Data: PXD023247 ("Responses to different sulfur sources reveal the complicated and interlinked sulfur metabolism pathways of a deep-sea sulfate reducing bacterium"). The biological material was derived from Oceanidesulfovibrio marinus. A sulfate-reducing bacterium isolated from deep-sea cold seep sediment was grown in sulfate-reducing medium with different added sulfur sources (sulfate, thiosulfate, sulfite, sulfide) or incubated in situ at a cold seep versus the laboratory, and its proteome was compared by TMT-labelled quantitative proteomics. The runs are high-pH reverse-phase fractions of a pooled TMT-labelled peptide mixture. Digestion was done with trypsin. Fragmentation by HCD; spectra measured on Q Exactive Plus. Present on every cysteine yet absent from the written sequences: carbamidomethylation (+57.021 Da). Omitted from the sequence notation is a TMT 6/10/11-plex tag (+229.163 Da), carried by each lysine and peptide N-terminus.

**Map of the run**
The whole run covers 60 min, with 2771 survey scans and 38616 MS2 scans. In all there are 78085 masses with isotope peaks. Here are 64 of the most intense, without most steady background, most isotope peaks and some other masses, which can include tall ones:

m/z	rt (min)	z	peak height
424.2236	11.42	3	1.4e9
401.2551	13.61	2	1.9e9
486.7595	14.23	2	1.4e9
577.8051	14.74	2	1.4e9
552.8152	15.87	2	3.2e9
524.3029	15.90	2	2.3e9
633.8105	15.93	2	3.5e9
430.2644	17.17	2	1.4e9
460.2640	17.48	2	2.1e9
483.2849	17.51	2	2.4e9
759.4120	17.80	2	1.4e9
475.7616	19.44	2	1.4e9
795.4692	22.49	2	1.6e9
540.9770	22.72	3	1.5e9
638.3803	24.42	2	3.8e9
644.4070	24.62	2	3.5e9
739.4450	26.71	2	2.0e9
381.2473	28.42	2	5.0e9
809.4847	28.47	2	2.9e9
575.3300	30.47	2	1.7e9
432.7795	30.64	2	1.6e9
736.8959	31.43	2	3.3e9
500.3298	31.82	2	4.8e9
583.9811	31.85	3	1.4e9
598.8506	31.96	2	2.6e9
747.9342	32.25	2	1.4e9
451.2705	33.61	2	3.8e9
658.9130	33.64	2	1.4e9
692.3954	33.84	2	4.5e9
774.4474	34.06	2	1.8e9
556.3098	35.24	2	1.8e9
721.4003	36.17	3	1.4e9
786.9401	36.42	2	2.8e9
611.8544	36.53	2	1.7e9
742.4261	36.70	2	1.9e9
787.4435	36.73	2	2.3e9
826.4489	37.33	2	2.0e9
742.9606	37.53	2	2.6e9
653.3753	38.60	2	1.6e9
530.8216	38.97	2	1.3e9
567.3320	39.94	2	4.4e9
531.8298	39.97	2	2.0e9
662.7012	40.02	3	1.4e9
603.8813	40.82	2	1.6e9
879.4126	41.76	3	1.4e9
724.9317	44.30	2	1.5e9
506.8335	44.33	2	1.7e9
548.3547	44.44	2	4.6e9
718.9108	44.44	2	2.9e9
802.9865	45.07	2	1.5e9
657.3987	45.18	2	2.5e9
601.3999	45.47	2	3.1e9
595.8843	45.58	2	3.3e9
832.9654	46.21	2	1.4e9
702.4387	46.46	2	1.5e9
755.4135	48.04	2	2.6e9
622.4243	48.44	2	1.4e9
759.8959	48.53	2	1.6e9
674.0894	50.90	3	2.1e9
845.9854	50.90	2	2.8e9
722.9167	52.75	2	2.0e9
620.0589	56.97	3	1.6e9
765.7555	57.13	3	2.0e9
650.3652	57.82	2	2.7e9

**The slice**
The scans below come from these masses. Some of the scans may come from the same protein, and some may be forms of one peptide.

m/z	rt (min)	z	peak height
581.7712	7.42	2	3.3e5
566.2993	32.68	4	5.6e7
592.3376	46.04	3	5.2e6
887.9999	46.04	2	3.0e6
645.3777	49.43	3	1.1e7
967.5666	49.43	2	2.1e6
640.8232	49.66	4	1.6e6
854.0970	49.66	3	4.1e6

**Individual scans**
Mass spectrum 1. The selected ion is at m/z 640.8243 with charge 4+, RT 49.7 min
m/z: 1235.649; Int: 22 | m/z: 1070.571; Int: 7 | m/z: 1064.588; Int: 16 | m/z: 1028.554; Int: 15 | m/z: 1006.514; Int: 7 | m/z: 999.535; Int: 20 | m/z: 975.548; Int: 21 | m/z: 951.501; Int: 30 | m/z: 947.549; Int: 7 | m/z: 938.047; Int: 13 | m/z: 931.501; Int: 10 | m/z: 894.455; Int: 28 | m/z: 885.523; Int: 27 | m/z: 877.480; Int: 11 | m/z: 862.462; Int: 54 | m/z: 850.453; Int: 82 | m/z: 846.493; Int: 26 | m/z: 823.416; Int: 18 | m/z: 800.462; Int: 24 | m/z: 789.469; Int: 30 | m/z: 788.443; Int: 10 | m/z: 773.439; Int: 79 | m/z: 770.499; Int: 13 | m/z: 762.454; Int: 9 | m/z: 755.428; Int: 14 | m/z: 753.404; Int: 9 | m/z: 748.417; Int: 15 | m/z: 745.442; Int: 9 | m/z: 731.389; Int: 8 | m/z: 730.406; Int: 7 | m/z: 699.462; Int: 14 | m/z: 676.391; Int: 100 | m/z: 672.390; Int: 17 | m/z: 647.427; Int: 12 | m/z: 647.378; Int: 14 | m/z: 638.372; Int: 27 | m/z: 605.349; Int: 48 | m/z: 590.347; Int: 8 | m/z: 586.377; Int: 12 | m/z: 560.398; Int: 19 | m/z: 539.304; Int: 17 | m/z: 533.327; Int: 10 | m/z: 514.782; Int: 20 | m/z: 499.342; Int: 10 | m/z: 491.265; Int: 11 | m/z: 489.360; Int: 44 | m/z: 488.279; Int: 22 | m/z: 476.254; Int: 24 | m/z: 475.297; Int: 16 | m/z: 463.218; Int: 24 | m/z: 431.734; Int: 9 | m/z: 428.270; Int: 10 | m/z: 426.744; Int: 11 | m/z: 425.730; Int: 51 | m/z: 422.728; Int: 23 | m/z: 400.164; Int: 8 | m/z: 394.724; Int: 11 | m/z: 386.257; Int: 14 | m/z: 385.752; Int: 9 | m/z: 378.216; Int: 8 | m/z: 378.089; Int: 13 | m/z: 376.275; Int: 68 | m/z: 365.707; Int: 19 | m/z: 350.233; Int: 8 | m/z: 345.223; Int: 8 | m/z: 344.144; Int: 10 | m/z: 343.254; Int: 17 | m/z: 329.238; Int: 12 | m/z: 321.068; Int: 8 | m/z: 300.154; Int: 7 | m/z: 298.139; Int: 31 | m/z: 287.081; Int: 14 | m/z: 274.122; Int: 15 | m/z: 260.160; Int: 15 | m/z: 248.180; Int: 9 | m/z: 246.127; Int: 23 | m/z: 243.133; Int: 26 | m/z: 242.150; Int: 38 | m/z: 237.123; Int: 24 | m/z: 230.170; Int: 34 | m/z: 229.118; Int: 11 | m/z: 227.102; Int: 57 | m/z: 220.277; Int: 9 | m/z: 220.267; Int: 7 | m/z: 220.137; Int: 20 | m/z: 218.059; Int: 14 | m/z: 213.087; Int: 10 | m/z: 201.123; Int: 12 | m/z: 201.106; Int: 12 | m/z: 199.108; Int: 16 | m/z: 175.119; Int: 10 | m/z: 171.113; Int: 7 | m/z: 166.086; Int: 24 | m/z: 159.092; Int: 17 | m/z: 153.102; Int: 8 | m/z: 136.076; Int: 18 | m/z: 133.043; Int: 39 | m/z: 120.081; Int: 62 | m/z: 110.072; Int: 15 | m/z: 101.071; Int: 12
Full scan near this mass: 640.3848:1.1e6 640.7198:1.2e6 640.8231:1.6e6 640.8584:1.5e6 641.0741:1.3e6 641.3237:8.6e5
What each peak is: y1 +R = 175.12, y3 +GL = 345.22, y5 +GH = 539.30, y6 +V = 638.37, y7 +D = 753.40, y8 +P = 850.45, y8^2 = 425.73, y9 +T = 951.50, y9^2 = 476.25, y10 +L = 1064.59, b1 +V = 329.24, b3 +FE = 605.35, b4 +A = 676.39, b5 +L = 789.47, b6 +G = 846.49, b7 +C = 1006.51, internal ALG = 242.15, internal CGC = 378.09, Imm-H = 110.07, Imm-F = 120.08, Imm-C(cam) = 133.04, whole tag = 230.17
Possible identities:
1) VFEALGCGCCLLTPDVGHGLR | 99%

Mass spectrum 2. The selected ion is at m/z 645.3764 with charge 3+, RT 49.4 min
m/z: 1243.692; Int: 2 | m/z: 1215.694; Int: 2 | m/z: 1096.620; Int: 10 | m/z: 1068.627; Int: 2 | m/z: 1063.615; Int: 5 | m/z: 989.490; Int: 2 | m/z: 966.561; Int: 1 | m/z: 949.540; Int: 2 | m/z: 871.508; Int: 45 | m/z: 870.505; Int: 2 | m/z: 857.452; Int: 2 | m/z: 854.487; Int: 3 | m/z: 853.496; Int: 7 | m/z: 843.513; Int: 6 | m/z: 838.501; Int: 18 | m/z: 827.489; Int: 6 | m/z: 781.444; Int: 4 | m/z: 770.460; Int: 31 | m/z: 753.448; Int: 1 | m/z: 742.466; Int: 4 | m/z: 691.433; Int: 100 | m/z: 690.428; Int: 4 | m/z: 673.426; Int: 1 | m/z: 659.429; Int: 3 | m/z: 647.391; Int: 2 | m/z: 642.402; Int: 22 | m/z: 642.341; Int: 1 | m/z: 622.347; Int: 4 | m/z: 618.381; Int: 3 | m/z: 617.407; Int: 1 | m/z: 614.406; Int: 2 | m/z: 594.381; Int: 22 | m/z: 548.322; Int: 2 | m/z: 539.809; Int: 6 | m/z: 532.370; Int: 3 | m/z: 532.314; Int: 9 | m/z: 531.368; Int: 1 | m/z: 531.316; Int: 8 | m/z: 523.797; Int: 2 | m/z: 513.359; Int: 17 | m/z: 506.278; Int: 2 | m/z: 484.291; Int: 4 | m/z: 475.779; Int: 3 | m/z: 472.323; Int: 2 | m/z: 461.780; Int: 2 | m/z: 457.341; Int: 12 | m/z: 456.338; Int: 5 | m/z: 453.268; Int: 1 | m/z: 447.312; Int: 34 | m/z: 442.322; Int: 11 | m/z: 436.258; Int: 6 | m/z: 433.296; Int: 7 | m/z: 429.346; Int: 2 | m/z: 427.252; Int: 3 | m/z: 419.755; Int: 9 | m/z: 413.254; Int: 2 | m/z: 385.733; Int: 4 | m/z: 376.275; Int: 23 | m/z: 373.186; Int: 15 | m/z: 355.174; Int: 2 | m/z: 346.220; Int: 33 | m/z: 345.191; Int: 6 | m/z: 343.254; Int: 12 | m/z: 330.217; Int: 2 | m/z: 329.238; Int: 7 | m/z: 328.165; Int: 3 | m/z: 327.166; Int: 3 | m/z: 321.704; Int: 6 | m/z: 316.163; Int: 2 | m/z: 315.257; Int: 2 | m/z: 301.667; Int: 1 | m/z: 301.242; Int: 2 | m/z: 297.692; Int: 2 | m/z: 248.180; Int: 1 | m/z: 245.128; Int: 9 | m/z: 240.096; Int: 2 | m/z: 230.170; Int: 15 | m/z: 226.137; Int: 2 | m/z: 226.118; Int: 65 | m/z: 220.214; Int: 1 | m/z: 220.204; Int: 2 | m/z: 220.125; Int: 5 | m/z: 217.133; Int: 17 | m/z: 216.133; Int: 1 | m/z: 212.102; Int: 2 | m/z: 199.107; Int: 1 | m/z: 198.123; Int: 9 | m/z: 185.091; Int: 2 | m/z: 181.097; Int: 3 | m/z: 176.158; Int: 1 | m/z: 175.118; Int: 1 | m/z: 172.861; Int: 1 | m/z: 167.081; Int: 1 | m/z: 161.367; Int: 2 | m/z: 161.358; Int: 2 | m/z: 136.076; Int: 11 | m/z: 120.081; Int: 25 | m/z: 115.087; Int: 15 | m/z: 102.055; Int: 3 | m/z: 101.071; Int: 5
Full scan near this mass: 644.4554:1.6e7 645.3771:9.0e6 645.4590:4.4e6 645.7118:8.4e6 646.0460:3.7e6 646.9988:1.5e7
What each peak is: y1 +K = 376.28, y2 +A = 447.31, y3 +F = 594.38, y3^2 = 297.69, y4 +P = 691.43, y4^2 = 346.22, y5 +F = 838.50, y5^2 = 419.76, y6 +Q = 966.56, y7 +P = 1063.62, y7^2 = 532.31, b1 +V = 329.24, b2 +L = 442.32, b3 +A = 513.36, b4 +E = 642.40, b5 +Q = 770.46, b6 +T = 871.51, b8 +PQ = 1096.62, b9 +F = 1243.69, y4-H2O = 673.43, y6-NH3 = 949.54, y7-NH3^2 = 523.80, b6-H2O = 853.50, b6-NH3 = 854.49, a1 = 301.24, a4 = 614.41, a5 = 742.47, a6 = 843.51, a8 = 1068.63, a9 = 1215.69, internal TP-H2O = 181.10, internal PQ-CO = 198.12, internal TP = 199.11, internal FP-CO = 217.13, internal PQ = 226.12, internal FP = 245.13, internal PFA = 316.16, internal QTP = 327.17, internal PQF = 373.19, Imm-Q = 101.07, Imm-E = 102.06, Imm-F = 120.08, whole tag = 230.17
Possible identities:
1) VLAEQTPQFPFAK | 99%

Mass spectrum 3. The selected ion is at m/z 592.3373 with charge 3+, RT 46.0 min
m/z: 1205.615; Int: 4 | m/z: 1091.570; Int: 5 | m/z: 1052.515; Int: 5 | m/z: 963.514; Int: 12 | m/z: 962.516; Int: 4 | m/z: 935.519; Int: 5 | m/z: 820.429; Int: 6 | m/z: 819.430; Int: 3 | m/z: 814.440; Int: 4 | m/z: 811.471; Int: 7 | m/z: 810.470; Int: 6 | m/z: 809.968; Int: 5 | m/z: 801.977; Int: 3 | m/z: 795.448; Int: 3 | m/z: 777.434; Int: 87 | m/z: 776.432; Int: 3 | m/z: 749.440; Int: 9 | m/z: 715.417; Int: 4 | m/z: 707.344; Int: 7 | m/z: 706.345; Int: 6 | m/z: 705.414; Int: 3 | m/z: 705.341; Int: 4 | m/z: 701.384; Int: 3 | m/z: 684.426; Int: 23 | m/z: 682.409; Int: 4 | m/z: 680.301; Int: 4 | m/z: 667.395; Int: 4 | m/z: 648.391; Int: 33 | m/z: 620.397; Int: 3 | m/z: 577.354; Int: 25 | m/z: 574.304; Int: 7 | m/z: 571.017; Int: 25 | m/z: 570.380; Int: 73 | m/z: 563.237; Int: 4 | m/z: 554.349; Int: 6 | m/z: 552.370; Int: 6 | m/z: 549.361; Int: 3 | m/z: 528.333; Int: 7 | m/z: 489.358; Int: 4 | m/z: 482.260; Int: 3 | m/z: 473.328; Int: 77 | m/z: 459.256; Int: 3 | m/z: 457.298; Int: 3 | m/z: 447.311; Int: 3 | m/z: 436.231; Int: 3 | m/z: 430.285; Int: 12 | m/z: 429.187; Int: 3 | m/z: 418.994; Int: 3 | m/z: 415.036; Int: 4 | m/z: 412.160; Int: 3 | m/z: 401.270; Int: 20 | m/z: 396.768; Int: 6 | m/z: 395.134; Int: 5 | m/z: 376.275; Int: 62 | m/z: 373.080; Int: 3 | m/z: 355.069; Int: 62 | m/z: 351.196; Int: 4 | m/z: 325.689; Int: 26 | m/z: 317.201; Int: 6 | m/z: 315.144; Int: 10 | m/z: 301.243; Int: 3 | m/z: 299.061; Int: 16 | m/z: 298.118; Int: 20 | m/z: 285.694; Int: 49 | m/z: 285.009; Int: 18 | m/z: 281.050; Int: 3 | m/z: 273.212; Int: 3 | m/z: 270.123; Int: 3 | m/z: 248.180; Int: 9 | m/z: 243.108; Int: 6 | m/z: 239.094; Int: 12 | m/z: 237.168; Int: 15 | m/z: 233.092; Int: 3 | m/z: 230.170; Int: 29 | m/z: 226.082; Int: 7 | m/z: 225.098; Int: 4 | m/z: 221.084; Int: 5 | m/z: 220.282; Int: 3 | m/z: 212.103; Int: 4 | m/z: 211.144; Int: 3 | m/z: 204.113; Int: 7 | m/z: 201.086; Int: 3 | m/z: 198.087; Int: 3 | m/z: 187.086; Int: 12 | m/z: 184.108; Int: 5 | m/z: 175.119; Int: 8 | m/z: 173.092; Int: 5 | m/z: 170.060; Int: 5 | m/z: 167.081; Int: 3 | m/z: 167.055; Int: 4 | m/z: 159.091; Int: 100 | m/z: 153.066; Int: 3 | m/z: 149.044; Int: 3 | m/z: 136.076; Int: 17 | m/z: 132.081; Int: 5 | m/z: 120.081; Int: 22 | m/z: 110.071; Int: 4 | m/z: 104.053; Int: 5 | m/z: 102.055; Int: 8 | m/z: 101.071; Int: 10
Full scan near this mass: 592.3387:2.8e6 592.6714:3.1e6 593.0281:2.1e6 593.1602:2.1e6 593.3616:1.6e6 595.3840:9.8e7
What each peak is: y1 +K = 376.28, y2 +P = 473.33, y2^2 = 237.17, y3 +P = 570.38, y3^2 = 285.69, y4 +N = 684.43, b1 +S = 317.20, b2 +L = 430.29, b3 +F = 577.35, b4 +A = 648.39, b5 +E = 777.43, b6 +W = 963.51, b7 +Q = 1091.57, b8 +N = 1205.62, y3-H2O = 552.37, y4-NH3 = 667.40, y5-NH3 = 795.45, a3 = 549.36, a4 = 620.40, a5 = 749.44, a6 = 935.52, internal AE-CO = 173.09, internal NP-CO = 184.11, internal AE = 201.09, internal NP = 212.10, internal QN = 243.11, internal WQ = 315.14, internal WQN = 429.19, Imm-Q = 101.07, Imm-E = 102.06, Imm-F = 120.08, Imm-W = 159.09, whole tag = 230.17
Possible identities:
1) SLFAEWQNPPK | 99%

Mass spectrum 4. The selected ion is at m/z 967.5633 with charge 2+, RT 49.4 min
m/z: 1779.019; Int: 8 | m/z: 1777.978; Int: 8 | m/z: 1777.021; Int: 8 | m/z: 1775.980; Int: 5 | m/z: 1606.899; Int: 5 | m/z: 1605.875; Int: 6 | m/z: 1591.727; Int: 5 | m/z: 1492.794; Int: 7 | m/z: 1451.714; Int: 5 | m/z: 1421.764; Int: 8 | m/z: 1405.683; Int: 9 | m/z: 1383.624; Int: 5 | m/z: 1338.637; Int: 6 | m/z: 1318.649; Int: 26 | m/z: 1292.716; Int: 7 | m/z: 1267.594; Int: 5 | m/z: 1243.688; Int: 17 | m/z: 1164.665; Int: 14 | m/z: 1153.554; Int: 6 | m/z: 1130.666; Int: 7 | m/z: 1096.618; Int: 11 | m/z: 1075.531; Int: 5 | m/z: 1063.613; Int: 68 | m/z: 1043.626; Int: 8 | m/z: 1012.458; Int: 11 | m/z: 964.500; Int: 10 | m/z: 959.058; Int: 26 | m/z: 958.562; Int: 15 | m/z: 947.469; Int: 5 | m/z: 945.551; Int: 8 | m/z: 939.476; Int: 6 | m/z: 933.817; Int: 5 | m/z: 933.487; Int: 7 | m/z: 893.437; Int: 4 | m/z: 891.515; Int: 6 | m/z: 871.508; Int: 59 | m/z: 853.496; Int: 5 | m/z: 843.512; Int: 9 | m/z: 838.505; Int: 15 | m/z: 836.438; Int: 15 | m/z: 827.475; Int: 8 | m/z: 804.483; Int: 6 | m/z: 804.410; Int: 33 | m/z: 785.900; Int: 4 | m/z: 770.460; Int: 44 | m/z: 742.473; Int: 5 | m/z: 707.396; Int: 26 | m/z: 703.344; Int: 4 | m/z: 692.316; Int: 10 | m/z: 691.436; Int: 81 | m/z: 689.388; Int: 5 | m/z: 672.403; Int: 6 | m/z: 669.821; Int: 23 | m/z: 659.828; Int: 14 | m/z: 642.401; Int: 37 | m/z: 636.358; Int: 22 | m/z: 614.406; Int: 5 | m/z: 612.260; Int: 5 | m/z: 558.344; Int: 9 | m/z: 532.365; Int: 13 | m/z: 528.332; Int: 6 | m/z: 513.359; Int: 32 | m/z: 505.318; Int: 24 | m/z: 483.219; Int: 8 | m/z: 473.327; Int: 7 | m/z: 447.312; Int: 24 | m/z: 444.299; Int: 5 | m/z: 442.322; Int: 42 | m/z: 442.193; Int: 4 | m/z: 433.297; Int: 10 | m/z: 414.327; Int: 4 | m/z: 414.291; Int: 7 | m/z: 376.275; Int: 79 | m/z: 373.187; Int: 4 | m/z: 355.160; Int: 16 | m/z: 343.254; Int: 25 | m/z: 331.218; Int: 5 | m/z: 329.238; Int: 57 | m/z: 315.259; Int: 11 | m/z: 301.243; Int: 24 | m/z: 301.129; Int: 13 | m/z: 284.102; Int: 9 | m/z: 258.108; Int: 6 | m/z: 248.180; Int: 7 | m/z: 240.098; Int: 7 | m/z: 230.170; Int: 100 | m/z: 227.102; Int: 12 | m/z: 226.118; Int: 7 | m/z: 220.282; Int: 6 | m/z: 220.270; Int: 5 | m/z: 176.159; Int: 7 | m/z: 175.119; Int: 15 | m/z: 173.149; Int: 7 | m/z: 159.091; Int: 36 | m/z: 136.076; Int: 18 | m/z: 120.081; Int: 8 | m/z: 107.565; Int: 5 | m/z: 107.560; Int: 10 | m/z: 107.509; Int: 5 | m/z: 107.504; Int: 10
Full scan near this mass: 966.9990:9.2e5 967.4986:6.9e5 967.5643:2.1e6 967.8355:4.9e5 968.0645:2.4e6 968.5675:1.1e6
Same neutral mass as scan 2, at another charge and at about the same time. Shared peaks include that scan's b6, b8, b9, y1, y2, y4, y5 and y7.
What each peak is: y1 +K = 376.28, y2 +A = 447.31, y4 +PF = 691.44, y5 +F = 838.51, y7 +PQ = 1063.61, y8 +T = 1164.67, y9 +Q = 1292.72, y10 +E = 1421.76, y11 +A = 1492.79, y12 +L = 1605.88, b1 +V = 329.24, b2 +L = 442.32, b3 +A = 513.36, b4 +E = 642.40, b5 +Q = 770.46, b6 +T = 871.51, b8 +PQ = 1096.62, b9 +F = 1243.69, b6-H2O = 853.50, a1 = 301.24, a2 = 414.33, a4 = 614.41, a6 = 843.51, parent-H2O^2 = 958.56, internal PQ = 226.12, internal EQ-H2O = 240.10, internal EQ = 258.11, internal PQF = 373.19, Imm-F = 120.08, whole tag = 230.17, parent-H2O^2 13C = 959.06
Possible identities:
1) VLAEQTPQFPFAK | 99%

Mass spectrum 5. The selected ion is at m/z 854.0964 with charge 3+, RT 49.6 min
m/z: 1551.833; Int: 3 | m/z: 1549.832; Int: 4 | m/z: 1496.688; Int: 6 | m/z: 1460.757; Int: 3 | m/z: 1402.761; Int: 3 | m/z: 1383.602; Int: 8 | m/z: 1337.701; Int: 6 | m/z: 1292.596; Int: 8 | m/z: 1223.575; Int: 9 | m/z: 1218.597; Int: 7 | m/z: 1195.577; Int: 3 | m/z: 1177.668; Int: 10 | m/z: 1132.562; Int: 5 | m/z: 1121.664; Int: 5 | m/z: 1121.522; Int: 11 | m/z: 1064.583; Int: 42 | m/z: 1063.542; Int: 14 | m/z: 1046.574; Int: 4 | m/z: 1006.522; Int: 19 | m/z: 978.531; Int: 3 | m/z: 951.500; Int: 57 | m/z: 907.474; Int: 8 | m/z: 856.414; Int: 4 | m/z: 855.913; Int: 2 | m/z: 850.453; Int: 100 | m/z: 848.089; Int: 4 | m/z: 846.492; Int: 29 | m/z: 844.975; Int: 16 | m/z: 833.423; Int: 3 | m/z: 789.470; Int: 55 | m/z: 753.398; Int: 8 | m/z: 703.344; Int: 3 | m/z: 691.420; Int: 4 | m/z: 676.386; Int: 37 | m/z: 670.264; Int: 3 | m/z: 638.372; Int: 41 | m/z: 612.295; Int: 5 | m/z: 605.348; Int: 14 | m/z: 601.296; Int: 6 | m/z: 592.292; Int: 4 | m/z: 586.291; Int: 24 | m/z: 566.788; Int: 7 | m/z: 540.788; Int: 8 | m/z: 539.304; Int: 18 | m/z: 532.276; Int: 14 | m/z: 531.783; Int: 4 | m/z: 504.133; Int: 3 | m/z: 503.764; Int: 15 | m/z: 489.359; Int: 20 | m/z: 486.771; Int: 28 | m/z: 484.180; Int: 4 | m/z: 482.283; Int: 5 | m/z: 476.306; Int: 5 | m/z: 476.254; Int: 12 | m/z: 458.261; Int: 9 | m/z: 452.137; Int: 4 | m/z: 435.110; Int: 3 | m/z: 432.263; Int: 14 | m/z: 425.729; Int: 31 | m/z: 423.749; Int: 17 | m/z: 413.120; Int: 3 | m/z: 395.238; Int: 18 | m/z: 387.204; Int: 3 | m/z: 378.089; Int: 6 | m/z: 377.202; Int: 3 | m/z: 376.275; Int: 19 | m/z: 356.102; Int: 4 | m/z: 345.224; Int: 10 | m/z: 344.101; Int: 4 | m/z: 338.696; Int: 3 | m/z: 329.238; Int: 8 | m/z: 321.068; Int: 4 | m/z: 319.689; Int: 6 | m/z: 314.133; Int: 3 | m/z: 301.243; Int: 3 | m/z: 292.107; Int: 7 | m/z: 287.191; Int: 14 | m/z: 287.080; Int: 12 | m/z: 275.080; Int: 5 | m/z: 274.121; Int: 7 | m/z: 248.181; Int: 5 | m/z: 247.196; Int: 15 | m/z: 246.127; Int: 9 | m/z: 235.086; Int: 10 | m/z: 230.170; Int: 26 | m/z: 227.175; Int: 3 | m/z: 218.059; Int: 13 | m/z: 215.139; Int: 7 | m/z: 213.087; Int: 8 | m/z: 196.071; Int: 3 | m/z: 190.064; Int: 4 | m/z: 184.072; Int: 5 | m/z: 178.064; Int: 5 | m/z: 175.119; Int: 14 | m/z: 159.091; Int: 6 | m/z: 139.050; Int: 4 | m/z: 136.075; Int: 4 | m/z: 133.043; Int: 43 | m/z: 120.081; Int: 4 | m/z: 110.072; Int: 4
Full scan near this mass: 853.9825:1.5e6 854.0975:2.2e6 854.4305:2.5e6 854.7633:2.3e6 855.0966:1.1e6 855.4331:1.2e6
Same neutral mass as scan 1, at another charge and at about the same time. Recurring here: that scan's y5, y6, y7, y8, y8^2, y9, y9^2 and y10.
What each peak is: y1 +R = 175.12, y3 +GL = 345.22, y4 +H = 482.28, y5 +G = 539.30, y6 +V = 638.37, y6^2 = 319.69, y7 +D = 753.40, y7^2 = 377.20, y8 +P = 850.45, y8^2 = 425.73, y9 +T = 951.50, y9^2 = 476.25, y10 +L = 1064.58, y11 +L = 1177.67, y12 +C = 1337.70, b1 +V = 329.24, b2 +F = 476.31, b3 +E = 605.35, b4 +A = 676.39, b5 +L = 789.47, b6 +G = 846.49, b7 +C = 1006.52, b8 +G = 1063.54, b9 +C = 1223.58, b10 +C = 1383.60, b11 +L = 1496.69, y8-NH3 = 833.42, y10-H2O = 1046.57, a1 = 301.24, a7 = 978.53, a9 = 1195.58, parent-H2O^3 = 848.09, internal GC-CO = 190.06, internal PD = 213.09, internal LT = 215.14, internal GC = 218.06, internal LL = 227.18, internal CL-CO = 246.13, internal CL = 274.12, internal GCG = 275.08, internal TPD = 314.13, internal CC = 321.07, internal CGC = 378.09, internal CLL = 387.20, internal GCGC = 435.11, Imm-H = 110.07, Imm-F = 120.08, Imm-C(cam) = 133.04, whole tag = 230.17
Possible identities:
1) VFEALGCGCCLLTPDVGHGLR | 99%

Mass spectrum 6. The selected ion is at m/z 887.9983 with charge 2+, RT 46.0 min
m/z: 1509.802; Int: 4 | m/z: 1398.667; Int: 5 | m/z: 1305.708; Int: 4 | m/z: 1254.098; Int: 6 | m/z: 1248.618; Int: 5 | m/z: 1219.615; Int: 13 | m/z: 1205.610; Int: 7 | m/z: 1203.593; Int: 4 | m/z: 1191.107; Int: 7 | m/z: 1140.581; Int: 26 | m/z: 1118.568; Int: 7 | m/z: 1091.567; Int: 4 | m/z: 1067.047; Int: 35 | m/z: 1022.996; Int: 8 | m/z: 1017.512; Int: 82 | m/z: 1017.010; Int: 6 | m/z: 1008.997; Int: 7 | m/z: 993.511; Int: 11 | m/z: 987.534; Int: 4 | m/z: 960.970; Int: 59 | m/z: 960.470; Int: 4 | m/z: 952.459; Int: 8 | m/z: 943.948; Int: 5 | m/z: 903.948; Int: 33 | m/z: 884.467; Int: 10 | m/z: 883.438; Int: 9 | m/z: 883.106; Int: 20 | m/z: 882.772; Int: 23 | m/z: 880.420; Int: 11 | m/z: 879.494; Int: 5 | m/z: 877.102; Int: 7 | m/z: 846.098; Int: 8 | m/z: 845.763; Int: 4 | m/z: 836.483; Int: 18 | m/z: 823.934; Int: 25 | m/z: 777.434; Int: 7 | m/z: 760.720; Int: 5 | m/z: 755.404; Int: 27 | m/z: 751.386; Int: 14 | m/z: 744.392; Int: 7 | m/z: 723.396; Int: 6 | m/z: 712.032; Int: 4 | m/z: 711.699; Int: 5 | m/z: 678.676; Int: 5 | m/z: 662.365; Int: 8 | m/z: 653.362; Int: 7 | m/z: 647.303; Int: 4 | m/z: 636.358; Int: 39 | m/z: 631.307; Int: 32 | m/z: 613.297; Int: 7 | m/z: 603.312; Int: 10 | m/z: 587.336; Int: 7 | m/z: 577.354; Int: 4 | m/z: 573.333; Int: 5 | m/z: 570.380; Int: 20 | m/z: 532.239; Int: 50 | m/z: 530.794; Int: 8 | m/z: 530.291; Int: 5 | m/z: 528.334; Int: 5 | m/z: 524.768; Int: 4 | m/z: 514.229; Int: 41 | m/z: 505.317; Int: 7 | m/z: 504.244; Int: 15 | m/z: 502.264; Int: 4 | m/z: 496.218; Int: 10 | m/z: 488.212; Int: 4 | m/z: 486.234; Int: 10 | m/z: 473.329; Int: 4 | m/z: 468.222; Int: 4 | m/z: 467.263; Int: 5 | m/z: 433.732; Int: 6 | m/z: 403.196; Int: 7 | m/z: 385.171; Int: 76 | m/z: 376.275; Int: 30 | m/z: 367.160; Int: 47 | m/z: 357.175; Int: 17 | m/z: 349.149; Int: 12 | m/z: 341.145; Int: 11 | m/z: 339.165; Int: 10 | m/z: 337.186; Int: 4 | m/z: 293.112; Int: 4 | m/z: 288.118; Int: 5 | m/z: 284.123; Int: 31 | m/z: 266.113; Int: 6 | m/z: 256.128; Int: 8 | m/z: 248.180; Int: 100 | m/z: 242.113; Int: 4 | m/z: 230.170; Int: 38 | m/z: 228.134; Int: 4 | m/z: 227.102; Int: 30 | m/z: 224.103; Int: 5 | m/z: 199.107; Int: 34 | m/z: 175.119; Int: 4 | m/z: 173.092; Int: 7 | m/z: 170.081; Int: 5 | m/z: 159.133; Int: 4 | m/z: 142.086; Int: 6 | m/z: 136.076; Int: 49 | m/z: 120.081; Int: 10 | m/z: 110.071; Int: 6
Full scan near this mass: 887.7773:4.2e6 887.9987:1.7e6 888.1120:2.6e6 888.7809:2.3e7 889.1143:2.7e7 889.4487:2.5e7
The same neutral mass as scan 3, at another charge and at about the same time. Recurring here: that scan's b3, b5, b7, b8, y1, y2 and y3.
What each peak is: y1 +K = 376.28, y2 +P = 473.33, y3 +P = 570.38, b3 +SLF = 577.35, b5 +AE = 777.43, b7 +WQ = 1091.57, b8 +N = 1205.61, parent-NH3^2 = 879.49, Imm-F = 120.08, whole tag = 230.17
Possible identities:
1) SLFAEWQNPPK | 90%

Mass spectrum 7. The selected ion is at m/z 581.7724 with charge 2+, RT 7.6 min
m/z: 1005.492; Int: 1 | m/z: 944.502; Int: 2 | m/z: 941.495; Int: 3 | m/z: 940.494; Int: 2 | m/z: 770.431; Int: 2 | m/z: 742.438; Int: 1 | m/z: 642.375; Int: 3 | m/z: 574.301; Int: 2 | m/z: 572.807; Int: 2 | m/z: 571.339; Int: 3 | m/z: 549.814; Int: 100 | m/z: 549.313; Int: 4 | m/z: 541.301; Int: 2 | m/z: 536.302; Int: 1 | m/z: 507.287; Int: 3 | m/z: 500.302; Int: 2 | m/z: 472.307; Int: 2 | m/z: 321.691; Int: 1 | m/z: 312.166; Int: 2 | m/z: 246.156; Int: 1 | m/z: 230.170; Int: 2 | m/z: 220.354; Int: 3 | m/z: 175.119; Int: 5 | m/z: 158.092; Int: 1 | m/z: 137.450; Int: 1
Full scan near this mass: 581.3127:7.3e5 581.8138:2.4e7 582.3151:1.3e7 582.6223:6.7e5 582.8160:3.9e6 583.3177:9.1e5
What each peak is: no ion series assigned
Possible identities: no peptide assigned

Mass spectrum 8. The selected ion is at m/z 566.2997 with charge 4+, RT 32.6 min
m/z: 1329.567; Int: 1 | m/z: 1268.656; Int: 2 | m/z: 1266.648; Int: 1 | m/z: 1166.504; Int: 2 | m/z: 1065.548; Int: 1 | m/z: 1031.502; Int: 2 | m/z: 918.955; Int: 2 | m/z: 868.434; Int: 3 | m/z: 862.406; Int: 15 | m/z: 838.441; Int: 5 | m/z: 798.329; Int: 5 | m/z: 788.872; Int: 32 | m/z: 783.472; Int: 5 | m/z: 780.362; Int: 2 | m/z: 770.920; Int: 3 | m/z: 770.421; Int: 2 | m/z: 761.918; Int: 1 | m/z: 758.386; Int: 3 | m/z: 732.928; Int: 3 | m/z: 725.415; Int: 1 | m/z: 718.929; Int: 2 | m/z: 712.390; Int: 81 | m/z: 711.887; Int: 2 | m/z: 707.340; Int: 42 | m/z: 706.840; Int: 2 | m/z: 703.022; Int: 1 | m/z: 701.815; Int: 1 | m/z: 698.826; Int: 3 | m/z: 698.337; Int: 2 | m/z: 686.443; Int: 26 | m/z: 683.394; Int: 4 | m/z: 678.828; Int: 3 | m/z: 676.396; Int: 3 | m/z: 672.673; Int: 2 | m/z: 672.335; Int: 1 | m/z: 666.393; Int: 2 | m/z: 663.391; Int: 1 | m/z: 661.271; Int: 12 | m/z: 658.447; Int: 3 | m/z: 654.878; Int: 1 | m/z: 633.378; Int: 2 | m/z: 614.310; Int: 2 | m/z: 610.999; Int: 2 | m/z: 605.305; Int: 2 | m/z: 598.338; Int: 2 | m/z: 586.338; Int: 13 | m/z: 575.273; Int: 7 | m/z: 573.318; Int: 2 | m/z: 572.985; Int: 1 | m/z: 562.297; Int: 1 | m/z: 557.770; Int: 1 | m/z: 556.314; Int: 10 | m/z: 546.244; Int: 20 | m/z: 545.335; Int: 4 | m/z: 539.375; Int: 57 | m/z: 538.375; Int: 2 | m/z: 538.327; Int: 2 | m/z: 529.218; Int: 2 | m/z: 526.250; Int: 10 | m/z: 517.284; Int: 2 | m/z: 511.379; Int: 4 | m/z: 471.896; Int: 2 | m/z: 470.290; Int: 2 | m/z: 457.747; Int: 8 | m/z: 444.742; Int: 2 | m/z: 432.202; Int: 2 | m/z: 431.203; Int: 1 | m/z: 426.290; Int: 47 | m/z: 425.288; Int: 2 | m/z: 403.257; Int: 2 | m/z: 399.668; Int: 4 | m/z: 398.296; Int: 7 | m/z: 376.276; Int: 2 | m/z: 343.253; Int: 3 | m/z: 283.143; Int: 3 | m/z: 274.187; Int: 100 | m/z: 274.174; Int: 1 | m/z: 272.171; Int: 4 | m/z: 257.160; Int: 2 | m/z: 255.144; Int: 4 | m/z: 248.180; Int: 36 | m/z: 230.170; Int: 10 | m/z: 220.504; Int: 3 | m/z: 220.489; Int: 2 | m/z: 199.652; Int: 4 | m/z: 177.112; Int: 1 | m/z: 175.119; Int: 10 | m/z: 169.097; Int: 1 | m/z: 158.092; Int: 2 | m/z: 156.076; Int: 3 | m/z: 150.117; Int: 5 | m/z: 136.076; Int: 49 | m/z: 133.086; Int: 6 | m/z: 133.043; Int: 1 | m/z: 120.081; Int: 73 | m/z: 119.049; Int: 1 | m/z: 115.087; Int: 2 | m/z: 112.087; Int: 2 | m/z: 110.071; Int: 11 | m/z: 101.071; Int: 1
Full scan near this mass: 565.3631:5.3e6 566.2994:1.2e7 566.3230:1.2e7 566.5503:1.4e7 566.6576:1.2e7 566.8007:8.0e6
What each peak is: no ion series assigned
Possible identities: unknown

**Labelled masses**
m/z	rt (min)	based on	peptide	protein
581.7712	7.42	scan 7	unassigned	-
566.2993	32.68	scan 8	unassigned	-
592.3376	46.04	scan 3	SLFAEWQNPPK	Glycosyltransferase family 2 protein (A0ABX6NI75)
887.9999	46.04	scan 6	SLFAEWQNPPK	Glycosyltransferase family 2 protein (A0ABX6NI75)
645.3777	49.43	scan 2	VLAEQTPQFPFAK	Glycosyltransferase family 2 protein (A0ABX6NI75)
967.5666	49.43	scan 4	VLAEQTPQFPFAK	Glycosyltransferase family 2 protein (A0ABX6NI75)
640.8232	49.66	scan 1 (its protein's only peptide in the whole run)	VFEALGCGCCLLTPDVGHGLR	Glycosyltransferase family 1 protein (A0ABX6NC37) (rests on one peptide)
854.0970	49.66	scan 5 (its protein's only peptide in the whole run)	VFEALGCGCCLLTPDVGHGLR	Glycosyltransferase family 1 protein (A0ABX6NC37) (rests on one peptide)

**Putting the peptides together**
- Scans 2, 3, 4 and 6: 2 peptides of Glycosyltransferase family 2 protein (E8L03_15695, A0ABX6NI75). These scans cover residues 48-60 and 161-171 of its 233 residues.